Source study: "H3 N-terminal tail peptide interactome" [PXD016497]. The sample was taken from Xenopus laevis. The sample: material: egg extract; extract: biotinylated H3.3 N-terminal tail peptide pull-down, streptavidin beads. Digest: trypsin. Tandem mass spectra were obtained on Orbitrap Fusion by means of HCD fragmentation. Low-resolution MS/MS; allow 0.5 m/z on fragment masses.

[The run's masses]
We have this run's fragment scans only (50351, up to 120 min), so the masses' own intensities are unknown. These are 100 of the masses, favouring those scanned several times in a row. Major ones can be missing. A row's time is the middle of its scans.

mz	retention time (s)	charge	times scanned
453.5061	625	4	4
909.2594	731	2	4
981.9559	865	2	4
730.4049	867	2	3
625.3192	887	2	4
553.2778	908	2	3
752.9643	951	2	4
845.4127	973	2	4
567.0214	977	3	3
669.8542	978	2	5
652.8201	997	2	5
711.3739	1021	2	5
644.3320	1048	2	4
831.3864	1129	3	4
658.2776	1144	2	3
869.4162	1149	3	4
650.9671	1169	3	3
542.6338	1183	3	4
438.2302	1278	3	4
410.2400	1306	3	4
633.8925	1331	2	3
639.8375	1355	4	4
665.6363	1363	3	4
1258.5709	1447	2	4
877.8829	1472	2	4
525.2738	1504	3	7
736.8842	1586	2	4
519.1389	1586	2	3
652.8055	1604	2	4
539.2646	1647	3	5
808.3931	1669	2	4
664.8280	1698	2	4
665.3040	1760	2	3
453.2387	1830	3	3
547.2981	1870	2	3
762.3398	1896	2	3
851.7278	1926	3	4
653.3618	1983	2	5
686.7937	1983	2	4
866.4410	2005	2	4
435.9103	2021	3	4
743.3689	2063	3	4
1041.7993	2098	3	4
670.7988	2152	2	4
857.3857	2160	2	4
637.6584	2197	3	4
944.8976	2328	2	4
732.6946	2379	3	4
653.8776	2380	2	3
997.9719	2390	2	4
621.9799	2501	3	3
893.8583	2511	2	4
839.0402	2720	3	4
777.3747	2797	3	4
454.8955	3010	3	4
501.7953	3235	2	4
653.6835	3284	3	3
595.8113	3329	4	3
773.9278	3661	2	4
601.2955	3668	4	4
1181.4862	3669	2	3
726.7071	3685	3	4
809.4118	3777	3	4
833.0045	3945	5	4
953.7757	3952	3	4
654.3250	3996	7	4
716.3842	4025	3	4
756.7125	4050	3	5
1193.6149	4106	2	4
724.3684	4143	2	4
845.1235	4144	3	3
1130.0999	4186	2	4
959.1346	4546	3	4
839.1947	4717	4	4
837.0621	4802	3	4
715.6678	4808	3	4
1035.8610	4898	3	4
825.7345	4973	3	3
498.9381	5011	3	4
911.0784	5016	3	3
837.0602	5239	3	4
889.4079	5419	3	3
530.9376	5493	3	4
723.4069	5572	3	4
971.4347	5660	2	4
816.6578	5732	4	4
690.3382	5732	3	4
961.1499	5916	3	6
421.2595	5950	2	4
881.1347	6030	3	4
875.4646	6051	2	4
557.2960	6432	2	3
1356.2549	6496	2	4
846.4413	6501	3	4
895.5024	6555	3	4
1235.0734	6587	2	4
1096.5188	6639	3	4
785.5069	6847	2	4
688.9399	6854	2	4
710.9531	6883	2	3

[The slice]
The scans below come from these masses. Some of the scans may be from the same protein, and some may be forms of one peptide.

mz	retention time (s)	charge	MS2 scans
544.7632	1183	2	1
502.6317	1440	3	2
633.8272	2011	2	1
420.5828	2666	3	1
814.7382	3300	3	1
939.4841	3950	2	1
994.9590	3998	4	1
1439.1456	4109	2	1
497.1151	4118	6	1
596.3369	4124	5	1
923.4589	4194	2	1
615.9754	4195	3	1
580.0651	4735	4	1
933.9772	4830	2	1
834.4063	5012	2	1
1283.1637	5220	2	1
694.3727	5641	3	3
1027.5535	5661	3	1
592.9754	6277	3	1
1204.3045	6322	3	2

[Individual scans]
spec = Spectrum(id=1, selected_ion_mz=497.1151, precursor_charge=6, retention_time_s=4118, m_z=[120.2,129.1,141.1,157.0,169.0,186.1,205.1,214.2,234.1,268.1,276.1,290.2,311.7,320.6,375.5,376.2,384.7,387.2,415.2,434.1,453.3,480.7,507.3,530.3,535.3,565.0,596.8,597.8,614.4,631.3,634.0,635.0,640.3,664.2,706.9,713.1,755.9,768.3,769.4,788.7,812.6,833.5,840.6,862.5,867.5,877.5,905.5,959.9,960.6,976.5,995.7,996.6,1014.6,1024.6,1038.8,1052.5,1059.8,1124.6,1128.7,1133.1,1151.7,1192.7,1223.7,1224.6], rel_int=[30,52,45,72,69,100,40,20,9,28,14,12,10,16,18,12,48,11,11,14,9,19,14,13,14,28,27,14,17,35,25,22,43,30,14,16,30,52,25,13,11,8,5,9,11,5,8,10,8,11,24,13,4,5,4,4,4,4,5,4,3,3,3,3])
Putative IDs: {"NVTMPAVFKAPIRPDIVNFVHTNLRK": "99%"}
Fragment assignments:
530.3 y4
631.3 y5
768.3 y6
384.7 y6 2+
867.5 y7
1014.6 y8
1128.7 y9
959.9 y16 2+
640.3 y16 3+
995.7 y17 2+
664.2 y17 3+
1059.8 y18 2+
706.9 y18 3+
1133.1 y19 2+
755.9 y19 3+
812.6 y21 3+
214.2 b2
1224.6 b22 2+
129.1 y1-H2O
186.1 a2
120.2 imm(F)
769.4 y6 M+1

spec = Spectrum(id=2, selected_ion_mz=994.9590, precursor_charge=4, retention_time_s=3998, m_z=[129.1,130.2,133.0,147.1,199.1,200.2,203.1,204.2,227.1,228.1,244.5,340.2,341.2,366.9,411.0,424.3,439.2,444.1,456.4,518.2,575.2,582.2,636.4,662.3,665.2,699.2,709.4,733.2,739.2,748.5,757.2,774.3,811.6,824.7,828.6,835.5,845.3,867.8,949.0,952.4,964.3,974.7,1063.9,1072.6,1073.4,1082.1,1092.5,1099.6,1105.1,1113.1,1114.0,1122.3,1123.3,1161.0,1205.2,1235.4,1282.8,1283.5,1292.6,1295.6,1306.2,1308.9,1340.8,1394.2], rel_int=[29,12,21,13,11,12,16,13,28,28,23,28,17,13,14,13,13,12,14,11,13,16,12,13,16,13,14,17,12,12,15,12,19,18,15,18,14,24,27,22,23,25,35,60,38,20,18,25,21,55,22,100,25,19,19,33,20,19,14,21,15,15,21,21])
Putative IDs: {"QVLDSKASKPEDIEEEDDDVPELVGNFDEASKNEAN as its M+1 isotope": "90%"}
Fragment assignments:
133.0 y1
575.2 y5
662.3 y6
733.2 y7
1295.6 y12
974.7 y18 2+
456.4 b4
835.5 b15 2+
1072.6 b19 2+
1122.3 b20 2+
748.5 b20 3+
1235.4 b22 2+
1082.1 b29 3+
845.3 y8-NH3
439.2 b4-NH3
1113.1 b20-H2O 2+
200.2 a2
1063.9 b19-H2O 2+ or b19-NH3 2+
1283.5 y35 3+ or y23 2+

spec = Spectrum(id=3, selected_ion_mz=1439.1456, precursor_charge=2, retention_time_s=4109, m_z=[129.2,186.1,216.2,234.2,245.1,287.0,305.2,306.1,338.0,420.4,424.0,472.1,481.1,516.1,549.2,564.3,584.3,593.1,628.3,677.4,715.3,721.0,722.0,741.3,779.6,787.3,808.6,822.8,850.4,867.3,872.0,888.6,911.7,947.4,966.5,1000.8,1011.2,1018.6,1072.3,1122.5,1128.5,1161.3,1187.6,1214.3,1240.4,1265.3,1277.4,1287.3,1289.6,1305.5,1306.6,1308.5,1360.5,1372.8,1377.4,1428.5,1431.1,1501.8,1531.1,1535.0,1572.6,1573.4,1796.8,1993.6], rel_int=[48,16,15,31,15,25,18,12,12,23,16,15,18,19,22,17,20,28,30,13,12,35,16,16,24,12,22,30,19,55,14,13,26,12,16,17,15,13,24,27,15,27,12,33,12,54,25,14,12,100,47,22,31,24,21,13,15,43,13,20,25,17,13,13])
Putative IDs: {"ASKPEDIEEEDDDVPELVGNFDEASK": "90%"}
Fragment assignments:
234.2 y2
305.2 y3
549.2 y5
867.3 y8
966.5 y9
1305.5 y12
1360.5 y24 2+
287.0 b3
628.3 b6
741.3 b7
1128.5 b10
1572.6 b14
129.2 y1-H2O
216.2 y2-H2O
850.4 y8-NH3
1306.6 y12 M+1

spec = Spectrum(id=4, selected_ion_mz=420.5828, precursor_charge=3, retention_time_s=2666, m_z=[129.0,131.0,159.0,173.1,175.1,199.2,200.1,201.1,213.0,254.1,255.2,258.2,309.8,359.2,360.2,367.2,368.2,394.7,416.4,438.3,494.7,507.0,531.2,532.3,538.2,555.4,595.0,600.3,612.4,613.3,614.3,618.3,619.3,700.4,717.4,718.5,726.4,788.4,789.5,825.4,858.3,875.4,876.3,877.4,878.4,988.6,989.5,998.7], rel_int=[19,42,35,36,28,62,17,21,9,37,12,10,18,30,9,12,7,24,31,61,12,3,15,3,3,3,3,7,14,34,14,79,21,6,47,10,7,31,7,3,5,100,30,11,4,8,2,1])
Putative IDs: {"ASLISAVSDKLR": "99%"}
Fragment assignments:
175.1 y1
416.4 y3
531.2 y4
618.3 y5
309.8 y5 2+
717.4 y6
359.2 y6 2+
788.4 y7
394.7 y7 2+
875.4 y8
438.3 y8 2+
988.6 y9
494.7 y9 2+
595.0 y11 2+
159.0 b2
600.3 y5-H2O
700.4 y6-NH3
254.1 b3-H2O
367.2 b4-H2O
131.0 a2
532.3 y4 M+1
619.3 y5 M+1
718.5 y6 M+1
789.5 y7 M+1
876.3 y8 M+1
989.5 y9 M+1

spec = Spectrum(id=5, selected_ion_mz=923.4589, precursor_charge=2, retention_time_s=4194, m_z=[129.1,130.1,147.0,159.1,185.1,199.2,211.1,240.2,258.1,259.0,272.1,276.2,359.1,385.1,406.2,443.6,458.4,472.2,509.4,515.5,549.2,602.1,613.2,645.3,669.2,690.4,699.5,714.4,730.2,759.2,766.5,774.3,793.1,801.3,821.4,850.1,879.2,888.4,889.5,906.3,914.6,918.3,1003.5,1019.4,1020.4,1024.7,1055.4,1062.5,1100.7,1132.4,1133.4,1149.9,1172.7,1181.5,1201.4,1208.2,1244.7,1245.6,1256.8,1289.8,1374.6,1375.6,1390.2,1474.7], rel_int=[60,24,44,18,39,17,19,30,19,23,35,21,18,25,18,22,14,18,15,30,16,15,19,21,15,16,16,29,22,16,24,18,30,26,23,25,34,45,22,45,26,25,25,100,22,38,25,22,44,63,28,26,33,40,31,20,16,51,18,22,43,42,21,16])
Putative IDs: {"KEDVELIMNEMEIPR": "99%"}
Fragment assignments:
272.1 y2
385.1 y3
645.3 y5
774.3 y6
888.4 y7
1019.4 y8
1132.4 y9
1245.6 y10
1374.6 y11
258.1 b2
472.2 b4
714.4 b6
914.6 precursor-H2O 2+
889.5 y7 M+1
1020.4 y8 M+1
1133.4 y9 M+1
1375.6 y11 M+1

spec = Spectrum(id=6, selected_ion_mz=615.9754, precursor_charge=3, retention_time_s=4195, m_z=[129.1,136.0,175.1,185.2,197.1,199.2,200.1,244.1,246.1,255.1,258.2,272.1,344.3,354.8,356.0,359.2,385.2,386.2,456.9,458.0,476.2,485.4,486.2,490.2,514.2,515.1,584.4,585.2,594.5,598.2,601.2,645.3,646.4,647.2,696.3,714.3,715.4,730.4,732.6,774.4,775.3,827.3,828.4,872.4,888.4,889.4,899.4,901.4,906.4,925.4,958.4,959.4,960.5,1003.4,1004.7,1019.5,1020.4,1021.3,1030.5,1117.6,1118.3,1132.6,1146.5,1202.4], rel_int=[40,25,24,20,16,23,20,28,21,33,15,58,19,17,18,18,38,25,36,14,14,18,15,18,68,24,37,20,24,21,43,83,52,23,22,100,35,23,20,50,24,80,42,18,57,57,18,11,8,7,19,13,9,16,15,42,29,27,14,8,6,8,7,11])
Same neutral mass as scan 5, at another charge and at about the same time. The peaks in common include scan 5's b6, y2, y3, y5, y6, y7, y8 and y9.
Putative IDs: {"KEDVELIMNEMEIPR": "99%"}
Fragment assignments:
175.1 y1
272.1 y2
385.2 y3
514.2 y4
645.3 y5
774.4 y6
888.4 y7
1019.5 y8
1132.6 y9
258.2 b2
714.3 b6
958.4 b8
255.1 y2-NH3
696.3 b6-H2O
601.2 b5 or b10 2+
827.3 b7 or b14-H2O 2+
515.1 y4 M+1
715.4 b6 M+1
775.3 y6 M+1
959.4 b8 M+1
1020.4 y8 M+1

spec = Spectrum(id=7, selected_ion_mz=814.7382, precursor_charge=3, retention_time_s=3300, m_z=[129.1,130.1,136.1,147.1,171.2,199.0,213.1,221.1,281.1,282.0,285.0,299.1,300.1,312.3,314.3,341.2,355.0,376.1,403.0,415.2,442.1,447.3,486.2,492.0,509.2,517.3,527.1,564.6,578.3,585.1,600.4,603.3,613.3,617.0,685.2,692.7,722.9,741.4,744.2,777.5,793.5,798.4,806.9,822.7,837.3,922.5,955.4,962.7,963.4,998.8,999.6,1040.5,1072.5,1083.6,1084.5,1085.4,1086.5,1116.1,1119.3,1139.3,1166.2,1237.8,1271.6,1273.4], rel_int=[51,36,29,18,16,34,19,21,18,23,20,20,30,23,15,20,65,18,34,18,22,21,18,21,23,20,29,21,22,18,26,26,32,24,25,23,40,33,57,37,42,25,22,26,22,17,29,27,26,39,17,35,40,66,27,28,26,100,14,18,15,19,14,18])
Putative IDs: {"(+42.01)-AVSM(+15.99)ACARPLISVYSEKGETSGK": "90%"}
Fragment assignments:
147.1 y1
578.3 y6
922.5 y9
1085.4 y10
1271.6 y12
963.4 y18 2+
998.8 y19 2+
1072.5 y20 2+
744.2 y21 3+
777.5 y22 3+
213.1 b2
300.1 b3
447.3 b4
129.1 y1-H2O
603.3 b6-H2O
1040.5 b10-H2O
136.1 imm(Y)

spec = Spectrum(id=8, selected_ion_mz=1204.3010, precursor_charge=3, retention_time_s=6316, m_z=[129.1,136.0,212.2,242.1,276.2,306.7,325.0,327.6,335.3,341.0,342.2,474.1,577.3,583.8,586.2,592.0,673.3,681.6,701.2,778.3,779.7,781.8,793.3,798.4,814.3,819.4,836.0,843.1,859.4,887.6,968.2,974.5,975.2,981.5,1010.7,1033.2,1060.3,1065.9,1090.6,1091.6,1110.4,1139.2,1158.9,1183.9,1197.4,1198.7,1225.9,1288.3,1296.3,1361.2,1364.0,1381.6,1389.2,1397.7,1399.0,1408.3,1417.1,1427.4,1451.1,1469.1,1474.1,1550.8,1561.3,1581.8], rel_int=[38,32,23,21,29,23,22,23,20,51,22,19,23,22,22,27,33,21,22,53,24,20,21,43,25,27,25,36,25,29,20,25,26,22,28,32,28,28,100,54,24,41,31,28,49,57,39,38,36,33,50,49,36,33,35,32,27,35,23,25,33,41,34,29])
Putative IDs: {"INNLSHVPPPLYTEPNEISQYLPVIQTIYEK as its M+1 isotope": "90%"}
Fragment assignments:
276.2 y2
327.6 y5 2+
1090.6 y9
1581.8 y13
1417.1 y24 2+
778.3 b7
592.0 b11 2+
673.3 b12 2+
129.1 y1-H2O
136.0 imm(Y)
1091.6 y9 M+1

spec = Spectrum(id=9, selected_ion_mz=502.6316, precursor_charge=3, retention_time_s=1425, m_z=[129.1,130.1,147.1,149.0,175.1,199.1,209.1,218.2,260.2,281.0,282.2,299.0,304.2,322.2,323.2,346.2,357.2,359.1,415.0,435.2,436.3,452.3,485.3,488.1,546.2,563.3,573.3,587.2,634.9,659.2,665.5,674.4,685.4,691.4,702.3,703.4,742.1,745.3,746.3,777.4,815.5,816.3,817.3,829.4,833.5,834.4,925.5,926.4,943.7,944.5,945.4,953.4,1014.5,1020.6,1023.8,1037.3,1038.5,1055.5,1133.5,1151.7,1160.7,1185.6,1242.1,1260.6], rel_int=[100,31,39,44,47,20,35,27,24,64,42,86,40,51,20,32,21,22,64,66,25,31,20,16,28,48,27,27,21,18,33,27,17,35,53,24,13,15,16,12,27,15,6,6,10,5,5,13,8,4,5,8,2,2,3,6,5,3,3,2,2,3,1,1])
Putative IDs: {"HAILQQLENIKAK": "99%"}
Fragment assignments:
147.1 y1
218.2 y2
346.2 y3
573.3 y5
702.3 y6
815.5 y7
943.7 y8
209.1 b2
322.2 b3
435.2 b4
563.3 b5
691.4 b6
1160.7 b10
129.1 y1-H2O
925.5 y8-H2O
304.2 b3-H2O
546.2 b5-NH3
685.4 y12 2+ or y6-NH3
436.3 b4 M+1
703.4 y6 M+1
816.3 y7 M+1
944.5 y8 M+1

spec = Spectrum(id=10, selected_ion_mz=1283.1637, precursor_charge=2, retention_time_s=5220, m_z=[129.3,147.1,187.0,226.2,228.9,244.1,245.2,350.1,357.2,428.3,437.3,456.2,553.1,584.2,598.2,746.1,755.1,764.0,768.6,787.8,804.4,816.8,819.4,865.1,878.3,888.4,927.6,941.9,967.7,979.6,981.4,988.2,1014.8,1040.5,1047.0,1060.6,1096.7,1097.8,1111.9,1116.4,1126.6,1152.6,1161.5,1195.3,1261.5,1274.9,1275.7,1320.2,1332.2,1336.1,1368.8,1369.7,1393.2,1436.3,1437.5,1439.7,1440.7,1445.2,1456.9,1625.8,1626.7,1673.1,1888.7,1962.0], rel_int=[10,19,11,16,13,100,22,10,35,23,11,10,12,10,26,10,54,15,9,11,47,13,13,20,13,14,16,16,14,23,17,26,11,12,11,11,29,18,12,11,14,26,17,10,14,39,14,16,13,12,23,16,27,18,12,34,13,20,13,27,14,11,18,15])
Putative IDs: {"NIVEAAAVRDISEASVFDSYALPK": "99%"}
Fragment assignments:
147.1 y1
244.1 y2
357.2 y3
428.3 y4
1126.6 y10
456.2 b4
598.2 b6
1152.6 b11
1368.8 b13
1439.7 b14
1625.8 b16
226.2 y2-H2O
804.4 b16-H2O 2+
755.1 y14-H2O 2+ or b15-H2O 2+
764.0 y14 2+ or b15 2+
1274.9 precursor-NH3 2+
1369.7 b13 M+1
1440.7 b14 M+1
1626.7 b16 M+1

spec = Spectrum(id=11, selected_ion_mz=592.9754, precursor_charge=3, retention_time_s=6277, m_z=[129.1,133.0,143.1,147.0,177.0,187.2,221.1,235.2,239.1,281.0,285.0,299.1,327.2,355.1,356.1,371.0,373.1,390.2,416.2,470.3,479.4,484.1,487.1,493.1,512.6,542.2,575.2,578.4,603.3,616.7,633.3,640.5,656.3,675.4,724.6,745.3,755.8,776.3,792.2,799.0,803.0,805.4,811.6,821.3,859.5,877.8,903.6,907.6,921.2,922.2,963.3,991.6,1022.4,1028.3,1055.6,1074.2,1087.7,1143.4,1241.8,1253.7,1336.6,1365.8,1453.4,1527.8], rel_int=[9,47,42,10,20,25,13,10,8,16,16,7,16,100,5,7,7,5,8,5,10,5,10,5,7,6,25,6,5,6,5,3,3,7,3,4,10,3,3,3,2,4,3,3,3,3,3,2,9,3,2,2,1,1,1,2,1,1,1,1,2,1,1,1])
Putative IDs: unknown

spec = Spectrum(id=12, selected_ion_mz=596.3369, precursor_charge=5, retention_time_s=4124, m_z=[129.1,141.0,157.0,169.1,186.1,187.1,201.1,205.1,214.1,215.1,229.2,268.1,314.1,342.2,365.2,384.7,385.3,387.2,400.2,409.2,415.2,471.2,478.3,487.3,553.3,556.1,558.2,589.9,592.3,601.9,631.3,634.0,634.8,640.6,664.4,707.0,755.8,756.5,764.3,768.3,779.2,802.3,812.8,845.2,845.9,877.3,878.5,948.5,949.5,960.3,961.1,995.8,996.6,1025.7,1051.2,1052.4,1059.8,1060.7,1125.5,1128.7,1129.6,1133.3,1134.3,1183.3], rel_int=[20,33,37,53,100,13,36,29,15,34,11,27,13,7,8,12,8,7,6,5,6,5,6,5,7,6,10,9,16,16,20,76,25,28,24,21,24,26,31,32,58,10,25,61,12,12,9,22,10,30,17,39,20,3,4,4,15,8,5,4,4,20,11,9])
Same neutral mass as scan 1, at another charge and at about the same time. Recurring here: scan 1's y16 3+, y17 2+, y17 3+, y18 2+, y18 3+, y19 2+, y19 3+ and y21 3+.
Putative IDs: {"NVTMPAVFKAPIRPDIVNFVHTNLRK": "90%"}
Fragment assignments:
631.3 y5
768.3 y6
384.7 y6 2+
1128.7 y9
960.3 y16 2+
640.6 y16 3+
995.8 y17 2+
664.4 y17 3+
1059.8 y18 2+
707.0 y18 3+
1133.3 y19 2+
755.8 y19 3+
812.8 y21 3+
845.2 y22 3+
214.1 b2
129.1 y1-H2O
186.1 a2

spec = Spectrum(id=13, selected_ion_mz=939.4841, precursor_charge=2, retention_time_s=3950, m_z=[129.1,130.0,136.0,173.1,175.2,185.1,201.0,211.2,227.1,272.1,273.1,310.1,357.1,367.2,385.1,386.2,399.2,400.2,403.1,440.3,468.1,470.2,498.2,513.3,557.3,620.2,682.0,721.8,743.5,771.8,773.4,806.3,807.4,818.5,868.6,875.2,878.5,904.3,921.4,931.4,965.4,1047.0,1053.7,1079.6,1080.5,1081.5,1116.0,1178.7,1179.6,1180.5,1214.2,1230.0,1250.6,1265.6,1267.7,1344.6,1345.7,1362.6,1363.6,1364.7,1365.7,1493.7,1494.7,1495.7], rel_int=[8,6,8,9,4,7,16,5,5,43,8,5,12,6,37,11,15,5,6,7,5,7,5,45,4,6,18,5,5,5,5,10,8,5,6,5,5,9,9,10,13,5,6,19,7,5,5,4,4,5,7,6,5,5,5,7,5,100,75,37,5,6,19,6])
Putative IDs: {"TVALMPSVDSASVSASSIR": "99%"}
Fragment assignments:
620.2 y6
806.3 y8
1079.6 y11
1265.6 y13
1362.6 y14
682.0 y14 2+
1493.7 y15
201.0 b2
272.1 b3
385.1 b4
1344.6 y14-H2O
367.2 b4-H2O
498.2 b5-H2O
173.1 a2
357.1 y3-H2O or a4
931.4 precursor-NH3 2+
386.2 b4 M+1
1080.5 y11 M+1
1363.6 y14 M+1

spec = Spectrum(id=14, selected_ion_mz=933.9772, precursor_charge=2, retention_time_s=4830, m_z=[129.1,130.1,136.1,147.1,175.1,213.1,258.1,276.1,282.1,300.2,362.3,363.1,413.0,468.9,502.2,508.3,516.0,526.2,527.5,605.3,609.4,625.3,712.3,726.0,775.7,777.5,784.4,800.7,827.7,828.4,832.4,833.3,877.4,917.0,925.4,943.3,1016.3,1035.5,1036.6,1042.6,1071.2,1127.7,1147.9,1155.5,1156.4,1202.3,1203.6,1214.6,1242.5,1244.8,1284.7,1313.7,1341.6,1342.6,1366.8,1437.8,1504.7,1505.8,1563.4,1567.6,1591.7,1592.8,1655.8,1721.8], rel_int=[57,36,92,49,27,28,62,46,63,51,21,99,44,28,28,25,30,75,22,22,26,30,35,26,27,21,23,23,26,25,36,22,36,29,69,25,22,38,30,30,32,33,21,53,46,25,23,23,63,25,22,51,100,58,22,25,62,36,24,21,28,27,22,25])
Against scan 7, this peptide measures about 575.25 Da lighter. Recurring here: scan 7's b2, b3 and y1. Shifted by that mass, divided by the ion's charge: scan 7's y20 2+ to 784.4 (y14 2+ here).
Putative IDs: {"(+42.01)-AVSMACARPLISVYSEK": "99%"}
Fragment assignments:
147.1 y1
276.1 y2
363.1 y3
526.2 y4
625.3 y5
712.3 y6
1035.5 y9
1567.6 y14
784.4 y14 2+
827.7 y15 2+
877.4 y16 2+
213.1 b2
300.2 b3
502.2 b5
605.3 b6
832.4 b8
1042.6 b10
1155.5 b11
1242.5 b12
1341.6 b13
1504.7 b14
1591.7 b15
129.1 y1-H2O
508.3 y4-H2O
1244.8 y11-H2O
282.1 b3-H2O
413.0 b4-H2O
1214.6 a12
136.1 imm(Y)
833.3 b8 M+1
1036.6 y9 M+1
1156.4 b11 M+1
1342.6 b13 M+1
1505.8 b14 M+1
1592.8 b15 M+1

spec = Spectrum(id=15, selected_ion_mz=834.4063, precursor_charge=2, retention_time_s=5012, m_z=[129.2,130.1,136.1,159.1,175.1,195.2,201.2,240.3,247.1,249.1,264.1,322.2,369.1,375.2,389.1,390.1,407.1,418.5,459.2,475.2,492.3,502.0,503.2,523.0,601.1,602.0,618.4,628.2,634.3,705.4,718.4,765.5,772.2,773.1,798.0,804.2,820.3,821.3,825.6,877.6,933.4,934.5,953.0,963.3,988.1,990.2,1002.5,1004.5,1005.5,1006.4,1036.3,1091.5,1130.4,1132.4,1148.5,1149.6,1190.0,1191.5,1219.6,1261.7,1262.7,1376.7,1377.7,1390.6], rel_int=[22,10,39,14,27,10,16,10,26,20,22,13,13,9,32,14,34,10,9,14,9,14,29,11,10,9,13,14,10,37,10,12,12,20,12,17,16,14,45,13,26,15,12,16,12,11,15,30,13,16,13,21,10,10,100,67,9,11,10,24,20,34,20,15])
Putative IDs: {"QYDIGSALDAMQSIR": "99%"}
Fragment assignments:
175.1 y1
375.2 y3
503.2 y4
634.3 y5
705.4 y6
820.3 y7
933.4 y8
1004.5 y9
1091.5 y10
1148.5 y11
1261.7 y12
1376.7 y13
407.1 b3
963.3 b9
389.1 b3-H2O
718.4 b7-NH3
264.1 a2
1006.4 a10
825.6 precursor-H2O 2+
136.1 imm(Y)
934.5 y8 M+1
1005.5 y9 M+1
1149.6 y11 M+1
1262.7 y12 M+1
1377.7 y13 M+1

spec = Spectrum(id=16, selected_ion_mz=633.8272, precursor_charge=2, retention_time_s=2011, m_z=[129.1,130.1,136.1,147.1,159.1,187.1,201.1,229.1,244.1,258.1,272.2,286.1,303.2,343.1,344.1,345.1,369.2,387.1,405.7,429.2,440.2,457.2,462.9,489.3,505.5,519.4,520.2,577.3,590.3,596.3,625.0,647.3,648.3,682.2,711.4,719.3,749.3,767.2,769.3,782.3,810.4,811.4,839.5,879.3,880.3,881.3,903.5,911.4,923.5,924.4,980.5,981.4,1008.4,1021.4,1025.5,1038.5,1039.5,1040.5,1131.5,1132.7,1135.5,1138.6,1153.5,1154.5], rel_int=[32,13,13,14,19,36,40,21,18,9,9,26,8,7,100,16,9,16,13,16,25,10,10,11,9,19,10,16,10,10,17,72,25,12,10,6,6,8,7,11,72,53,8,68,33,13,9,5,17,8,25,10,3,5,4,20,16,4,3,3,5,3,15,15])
Putative IDs: {"LDDLYGTWRK": "99%"}
Fragment assignments:
147.1 y1
303.2 y2
489.3 y3
590.3 y4
647.3 y5
810.4 y6
405.7 y6 2+
923.5 y7
1038.5 y8
1153.5 y9
577.3 y9 2+
229.1 b2
344.1 b3
457.2 b4
129.1 y1-H2O
286.1 y2-NH3
1021.4 y8-NH3
1135.5 y9-H2O
201.1 a2
429.2 a4
625.0 precursor-H2O 2+
136.1 imm(Y)
159.1 imm(W)
648.3 y5 M+1
924.4 y7 M+1
1039.5 y8 M+1

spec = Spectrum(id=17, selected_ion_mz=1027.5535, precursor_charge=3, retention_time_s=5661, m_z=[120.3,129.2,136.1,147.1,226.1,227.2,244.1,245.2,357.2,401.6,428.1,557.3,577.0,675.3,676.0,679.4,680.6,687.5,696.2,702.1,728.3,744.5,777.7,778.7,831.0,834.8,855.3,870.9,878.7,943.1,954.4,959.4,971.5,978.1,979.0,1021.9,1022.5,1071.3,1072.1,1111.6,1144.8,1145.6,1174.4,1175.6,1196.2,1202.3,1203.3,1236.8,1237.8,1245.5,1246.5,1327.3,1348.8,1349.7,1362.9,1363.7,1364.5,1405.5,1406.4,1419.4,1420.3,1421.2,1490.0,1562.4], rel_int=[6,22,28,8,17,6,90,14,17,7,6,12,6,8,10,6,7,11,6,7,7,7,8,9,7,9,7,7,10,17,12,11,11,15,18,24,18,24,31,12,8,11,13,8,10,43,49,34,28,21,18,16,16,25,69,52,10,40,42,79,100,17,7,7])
Against scan 10, the neutral mass is about 515.33 Da heavier. The peaks in common include that scan's y1, y2, y3 and y4. Moved by the same mass: scan 10's b4 to 971.5 (b8 here).
Putative IDs: {"FVIRNIVEAAAVRDISEASVFDSYALPK": "99%"}
Fragment assignments:
147.1 y1
244.1 y2
357.2 y3
428.1 y4
680.6 y19 3+
971.5 b8
557.3 b10 2+
834.8 b15 2+
978.1 b18 2+
1071.3 b20 2+
1144.8 b21 2+
1202.3 b22 2+
1245.5 b23 2+
831.0 b23 3+
1327.3 b24 2+
1362.9 b25 2+
1419.4 b26 2+
129.2 y1-H2O
226.1 y2-H2O
1022.5 y9-NH3
954.4 b8-NH3
1236.8 b23-H2O 2+
136.1 imm(Y)

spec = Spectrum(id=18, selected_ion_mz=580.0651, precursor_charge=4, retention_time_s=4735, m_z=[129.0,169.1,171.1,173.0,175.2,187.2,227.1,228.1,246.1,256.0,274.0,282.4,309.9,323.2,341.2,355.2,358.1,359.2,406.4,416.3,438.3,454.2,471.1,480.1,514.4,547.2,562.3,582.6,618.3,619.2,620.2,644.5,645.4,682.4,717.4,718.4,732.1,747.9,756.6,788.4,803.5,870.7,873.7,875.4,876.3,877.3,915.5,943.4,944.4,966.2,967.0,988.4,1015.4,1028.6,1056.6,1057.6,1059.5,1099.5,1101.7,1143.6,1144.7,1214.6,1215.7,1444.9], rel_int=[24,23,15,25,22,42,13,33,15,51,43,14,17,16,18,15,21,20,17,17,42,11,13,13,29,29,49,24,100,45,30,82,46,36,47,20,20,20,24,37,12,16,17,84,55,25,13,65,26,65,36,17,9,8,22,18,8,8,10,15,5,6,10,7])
Compared with scan 4, the neutral mass is about 1057.50 Da heavier. Recurring here: that scan's y3, y5, y5 2+, y6, y7, y8, y8 2+ and y9.
Putative IDs: {"DGTIGEDTIRASLISAVSDKLR": "99%"}
Fragment assignments:
416.3 y3
618.3 y5
309.9 y5 2+
717.4 y6
788.4 y7
875.4 y8
438.3 y8 2+
988.4 y9
582.6 y16 3+
966.2 y18 2+
644.5 y18 3+
682.4 y19 3+
173.0 b2
274.0 b3
1015.4 b20 2+
256.0 b3-H2O
246.1 a3
1101.7 y10 or y21 2+
619.2 y5 M+1
718.4 y6 M+1
876.3 y8 M+1

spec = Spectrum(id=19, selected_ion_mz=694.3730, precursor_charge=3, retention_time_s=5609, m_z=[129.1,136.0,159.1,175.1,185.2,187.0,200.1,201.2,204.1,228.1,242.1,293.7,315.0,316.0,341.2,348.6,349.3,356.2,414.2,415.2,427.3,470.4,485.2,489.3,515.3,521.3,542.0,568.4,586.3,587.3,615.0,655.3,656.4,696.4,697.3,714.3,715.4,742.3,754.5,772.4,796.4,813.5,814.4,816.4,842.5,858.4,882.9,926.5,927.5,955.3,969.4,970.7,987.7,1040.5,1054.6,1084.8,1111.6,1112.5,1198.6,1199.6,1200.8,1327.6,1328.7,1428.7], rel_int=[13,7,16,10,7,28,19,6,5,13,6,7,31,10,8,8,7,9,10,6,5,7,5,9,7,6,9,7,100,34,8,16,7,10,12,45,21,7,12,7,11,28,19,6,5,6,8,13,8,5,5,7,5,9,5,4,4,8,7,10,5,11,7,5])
Putative IDs: {"ALGNVISSLAEGSKGYVPYR": "99%"}
Fragment assignments:
175.1 y1
697.3 y5
349.3 y5 2+
754.5 y6
969.4 y8
485.2 y8 2+
714.3 y13 2+
185.2 b2
242.1 b3
356.2 b4
228.1 b5 2+
568.4 b6
655.3 b7
742.3 b8
926.5 b10
1112.5 b12
1199.6 b13
1327.6 b14
427.3 a5
136.0 imm(Y)
656.4 b7 M+1
927.5 b10 M+1
1328.7 b14 M+1

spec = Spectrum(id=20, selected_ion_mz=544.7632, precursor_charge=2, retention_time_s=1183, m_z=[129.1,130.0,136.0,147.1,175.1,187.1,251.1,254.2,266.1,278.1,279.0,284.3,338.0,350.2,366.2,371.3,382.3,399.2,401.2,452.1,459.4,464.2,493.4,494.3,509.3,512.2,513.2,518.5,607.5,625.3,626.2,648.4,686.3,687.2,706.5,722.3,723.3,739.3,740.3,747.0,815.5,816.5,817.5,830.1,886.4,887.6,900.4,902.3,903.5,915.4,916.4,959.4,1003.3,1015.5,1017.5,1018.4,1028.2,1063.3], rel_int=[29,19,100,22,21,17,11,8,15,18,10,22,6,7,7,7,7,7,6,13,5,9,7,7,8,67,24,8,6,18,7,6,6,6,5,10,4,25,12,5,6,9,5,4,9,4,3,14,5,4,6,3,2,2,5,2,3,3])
Putative IDs: {"ADYNLPMHK": "99%"}
Fragment assignments:
147.1 y1
284.3 y2
512.2 y4
625.3 y5
739.3 y6
902.3 y7
452.1 y7 2+
1017.5 y8
509.3 y8 2+
187.1 b2
350.2 b3
464.2 b4
129.1 y1-H2O
266.1 y2-H2O
722.3 y6-NH3
136.0 imm(Y)
513.2 y4 M+1
626.2 y5 M+1
723.3 y6-NH3 M+1
740.3 y6 M+1
903.5 y7 M+1
1018.4 y8 M+1

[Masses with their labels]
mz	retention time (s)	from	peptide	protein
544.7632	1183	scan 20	ADYNLPMHK	rpl4-b (or a close relative)
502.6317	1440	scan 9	HAILQQLENIKAK	rpl4-b (or a close relative)
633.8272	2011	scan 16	LDDLYGTWRK	rpl4-b (or a close relative)
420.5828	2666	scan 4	ASLISAVSDKLR	MGC81040 protein (Q6NUD5)
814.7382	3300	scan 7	(+42.01)-AVSM(+15.99)ACARPLISVYSEKGETSGK	rpl4-b
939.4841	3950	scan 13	TVALMPSVDSASVSASSIR	Ankyrin repeat and KH domain-containing protein 1 isoform X1 (A0A1L8GXE6)
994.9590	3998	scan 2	QVLDSKASKPEDIEEEDDDVPELVGNFDEASKNEAN as its M+1 isotope	btf3l4
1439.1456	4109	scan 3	ASKPEDIEEEDDDVPELVGNFDEASK	btf3l4
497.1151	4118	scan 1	NVTMPAVFKAPIRPDIVNFVHTNLRK	rpl4-b
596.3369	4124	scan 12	NVTMPAVFKAPIRPDIVNFVHTNLRK	rpl4-b
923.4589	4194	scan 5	KEDVELIMNEMEIPR	hypk.S
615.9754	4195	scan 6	KEDVELIMNEMEIPR	hypk.S
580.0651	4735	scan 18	DGTIGEDTIRASLISAVSDKLR	MGC81040 protein (Q6NUD5)
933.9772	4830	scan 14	(+42.01)-AVSMACARPLISVYSEK	rpl4-b (or a close relative)
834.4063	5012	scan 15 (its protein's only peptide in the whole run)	QYDIGSALDAMQSIR	sqstm1.L (rests on one peptide)
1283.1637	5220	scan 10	NIVEAAAVRDISEASVFDSYALPK	rps26.S
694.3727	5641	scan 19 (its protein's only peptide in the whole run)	ALGNVISSLAEGSKGYVPYR	Kinesin heavy chain isoform X1 (A0A8J1M9U4) (rests on one peptide)
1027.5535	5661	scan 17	FVIRNIVEAAAVRDISEASVFDSYALPK	rps26.S
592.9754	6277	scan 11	not assigned	-
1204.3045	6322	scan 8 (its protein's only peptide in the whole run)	INNLSHVPPPLYTEPNEISQYLPVIQTIYEK as its M+1 isotope	TIP41-like protein (A0A974D107) (rests on one peptide)

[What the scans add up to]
- Scans 1, 7, 9, 12, 14, 16 and 20: 6 peptides of Large ribosomal subunit protein uL4B (rpl4-b, P02385). These scans cover residues 2-50, 264-273, 279-287 and 342-354 of its 401 residues. 4 of the peptides could also come from a close relative.
- Scans 2 and 3: 2 peptides of Transcription factor BTF3 homolog 4 (btf3l4, Q4KLF5). These scans cover residues 123-158 of its 158 residues.
- Scans 4 and 18: 2 peptides of MGC81040 protein (MGC81040, Q6NUD5). These scans cover residues 222-243 of its 394 residues.
- Scans 10 and 17: 2 peptides of 40S ribosomal protein S26 (rps26.S, A0A8J0UKA4). These scans cover residues 51-78 of its 127 residues.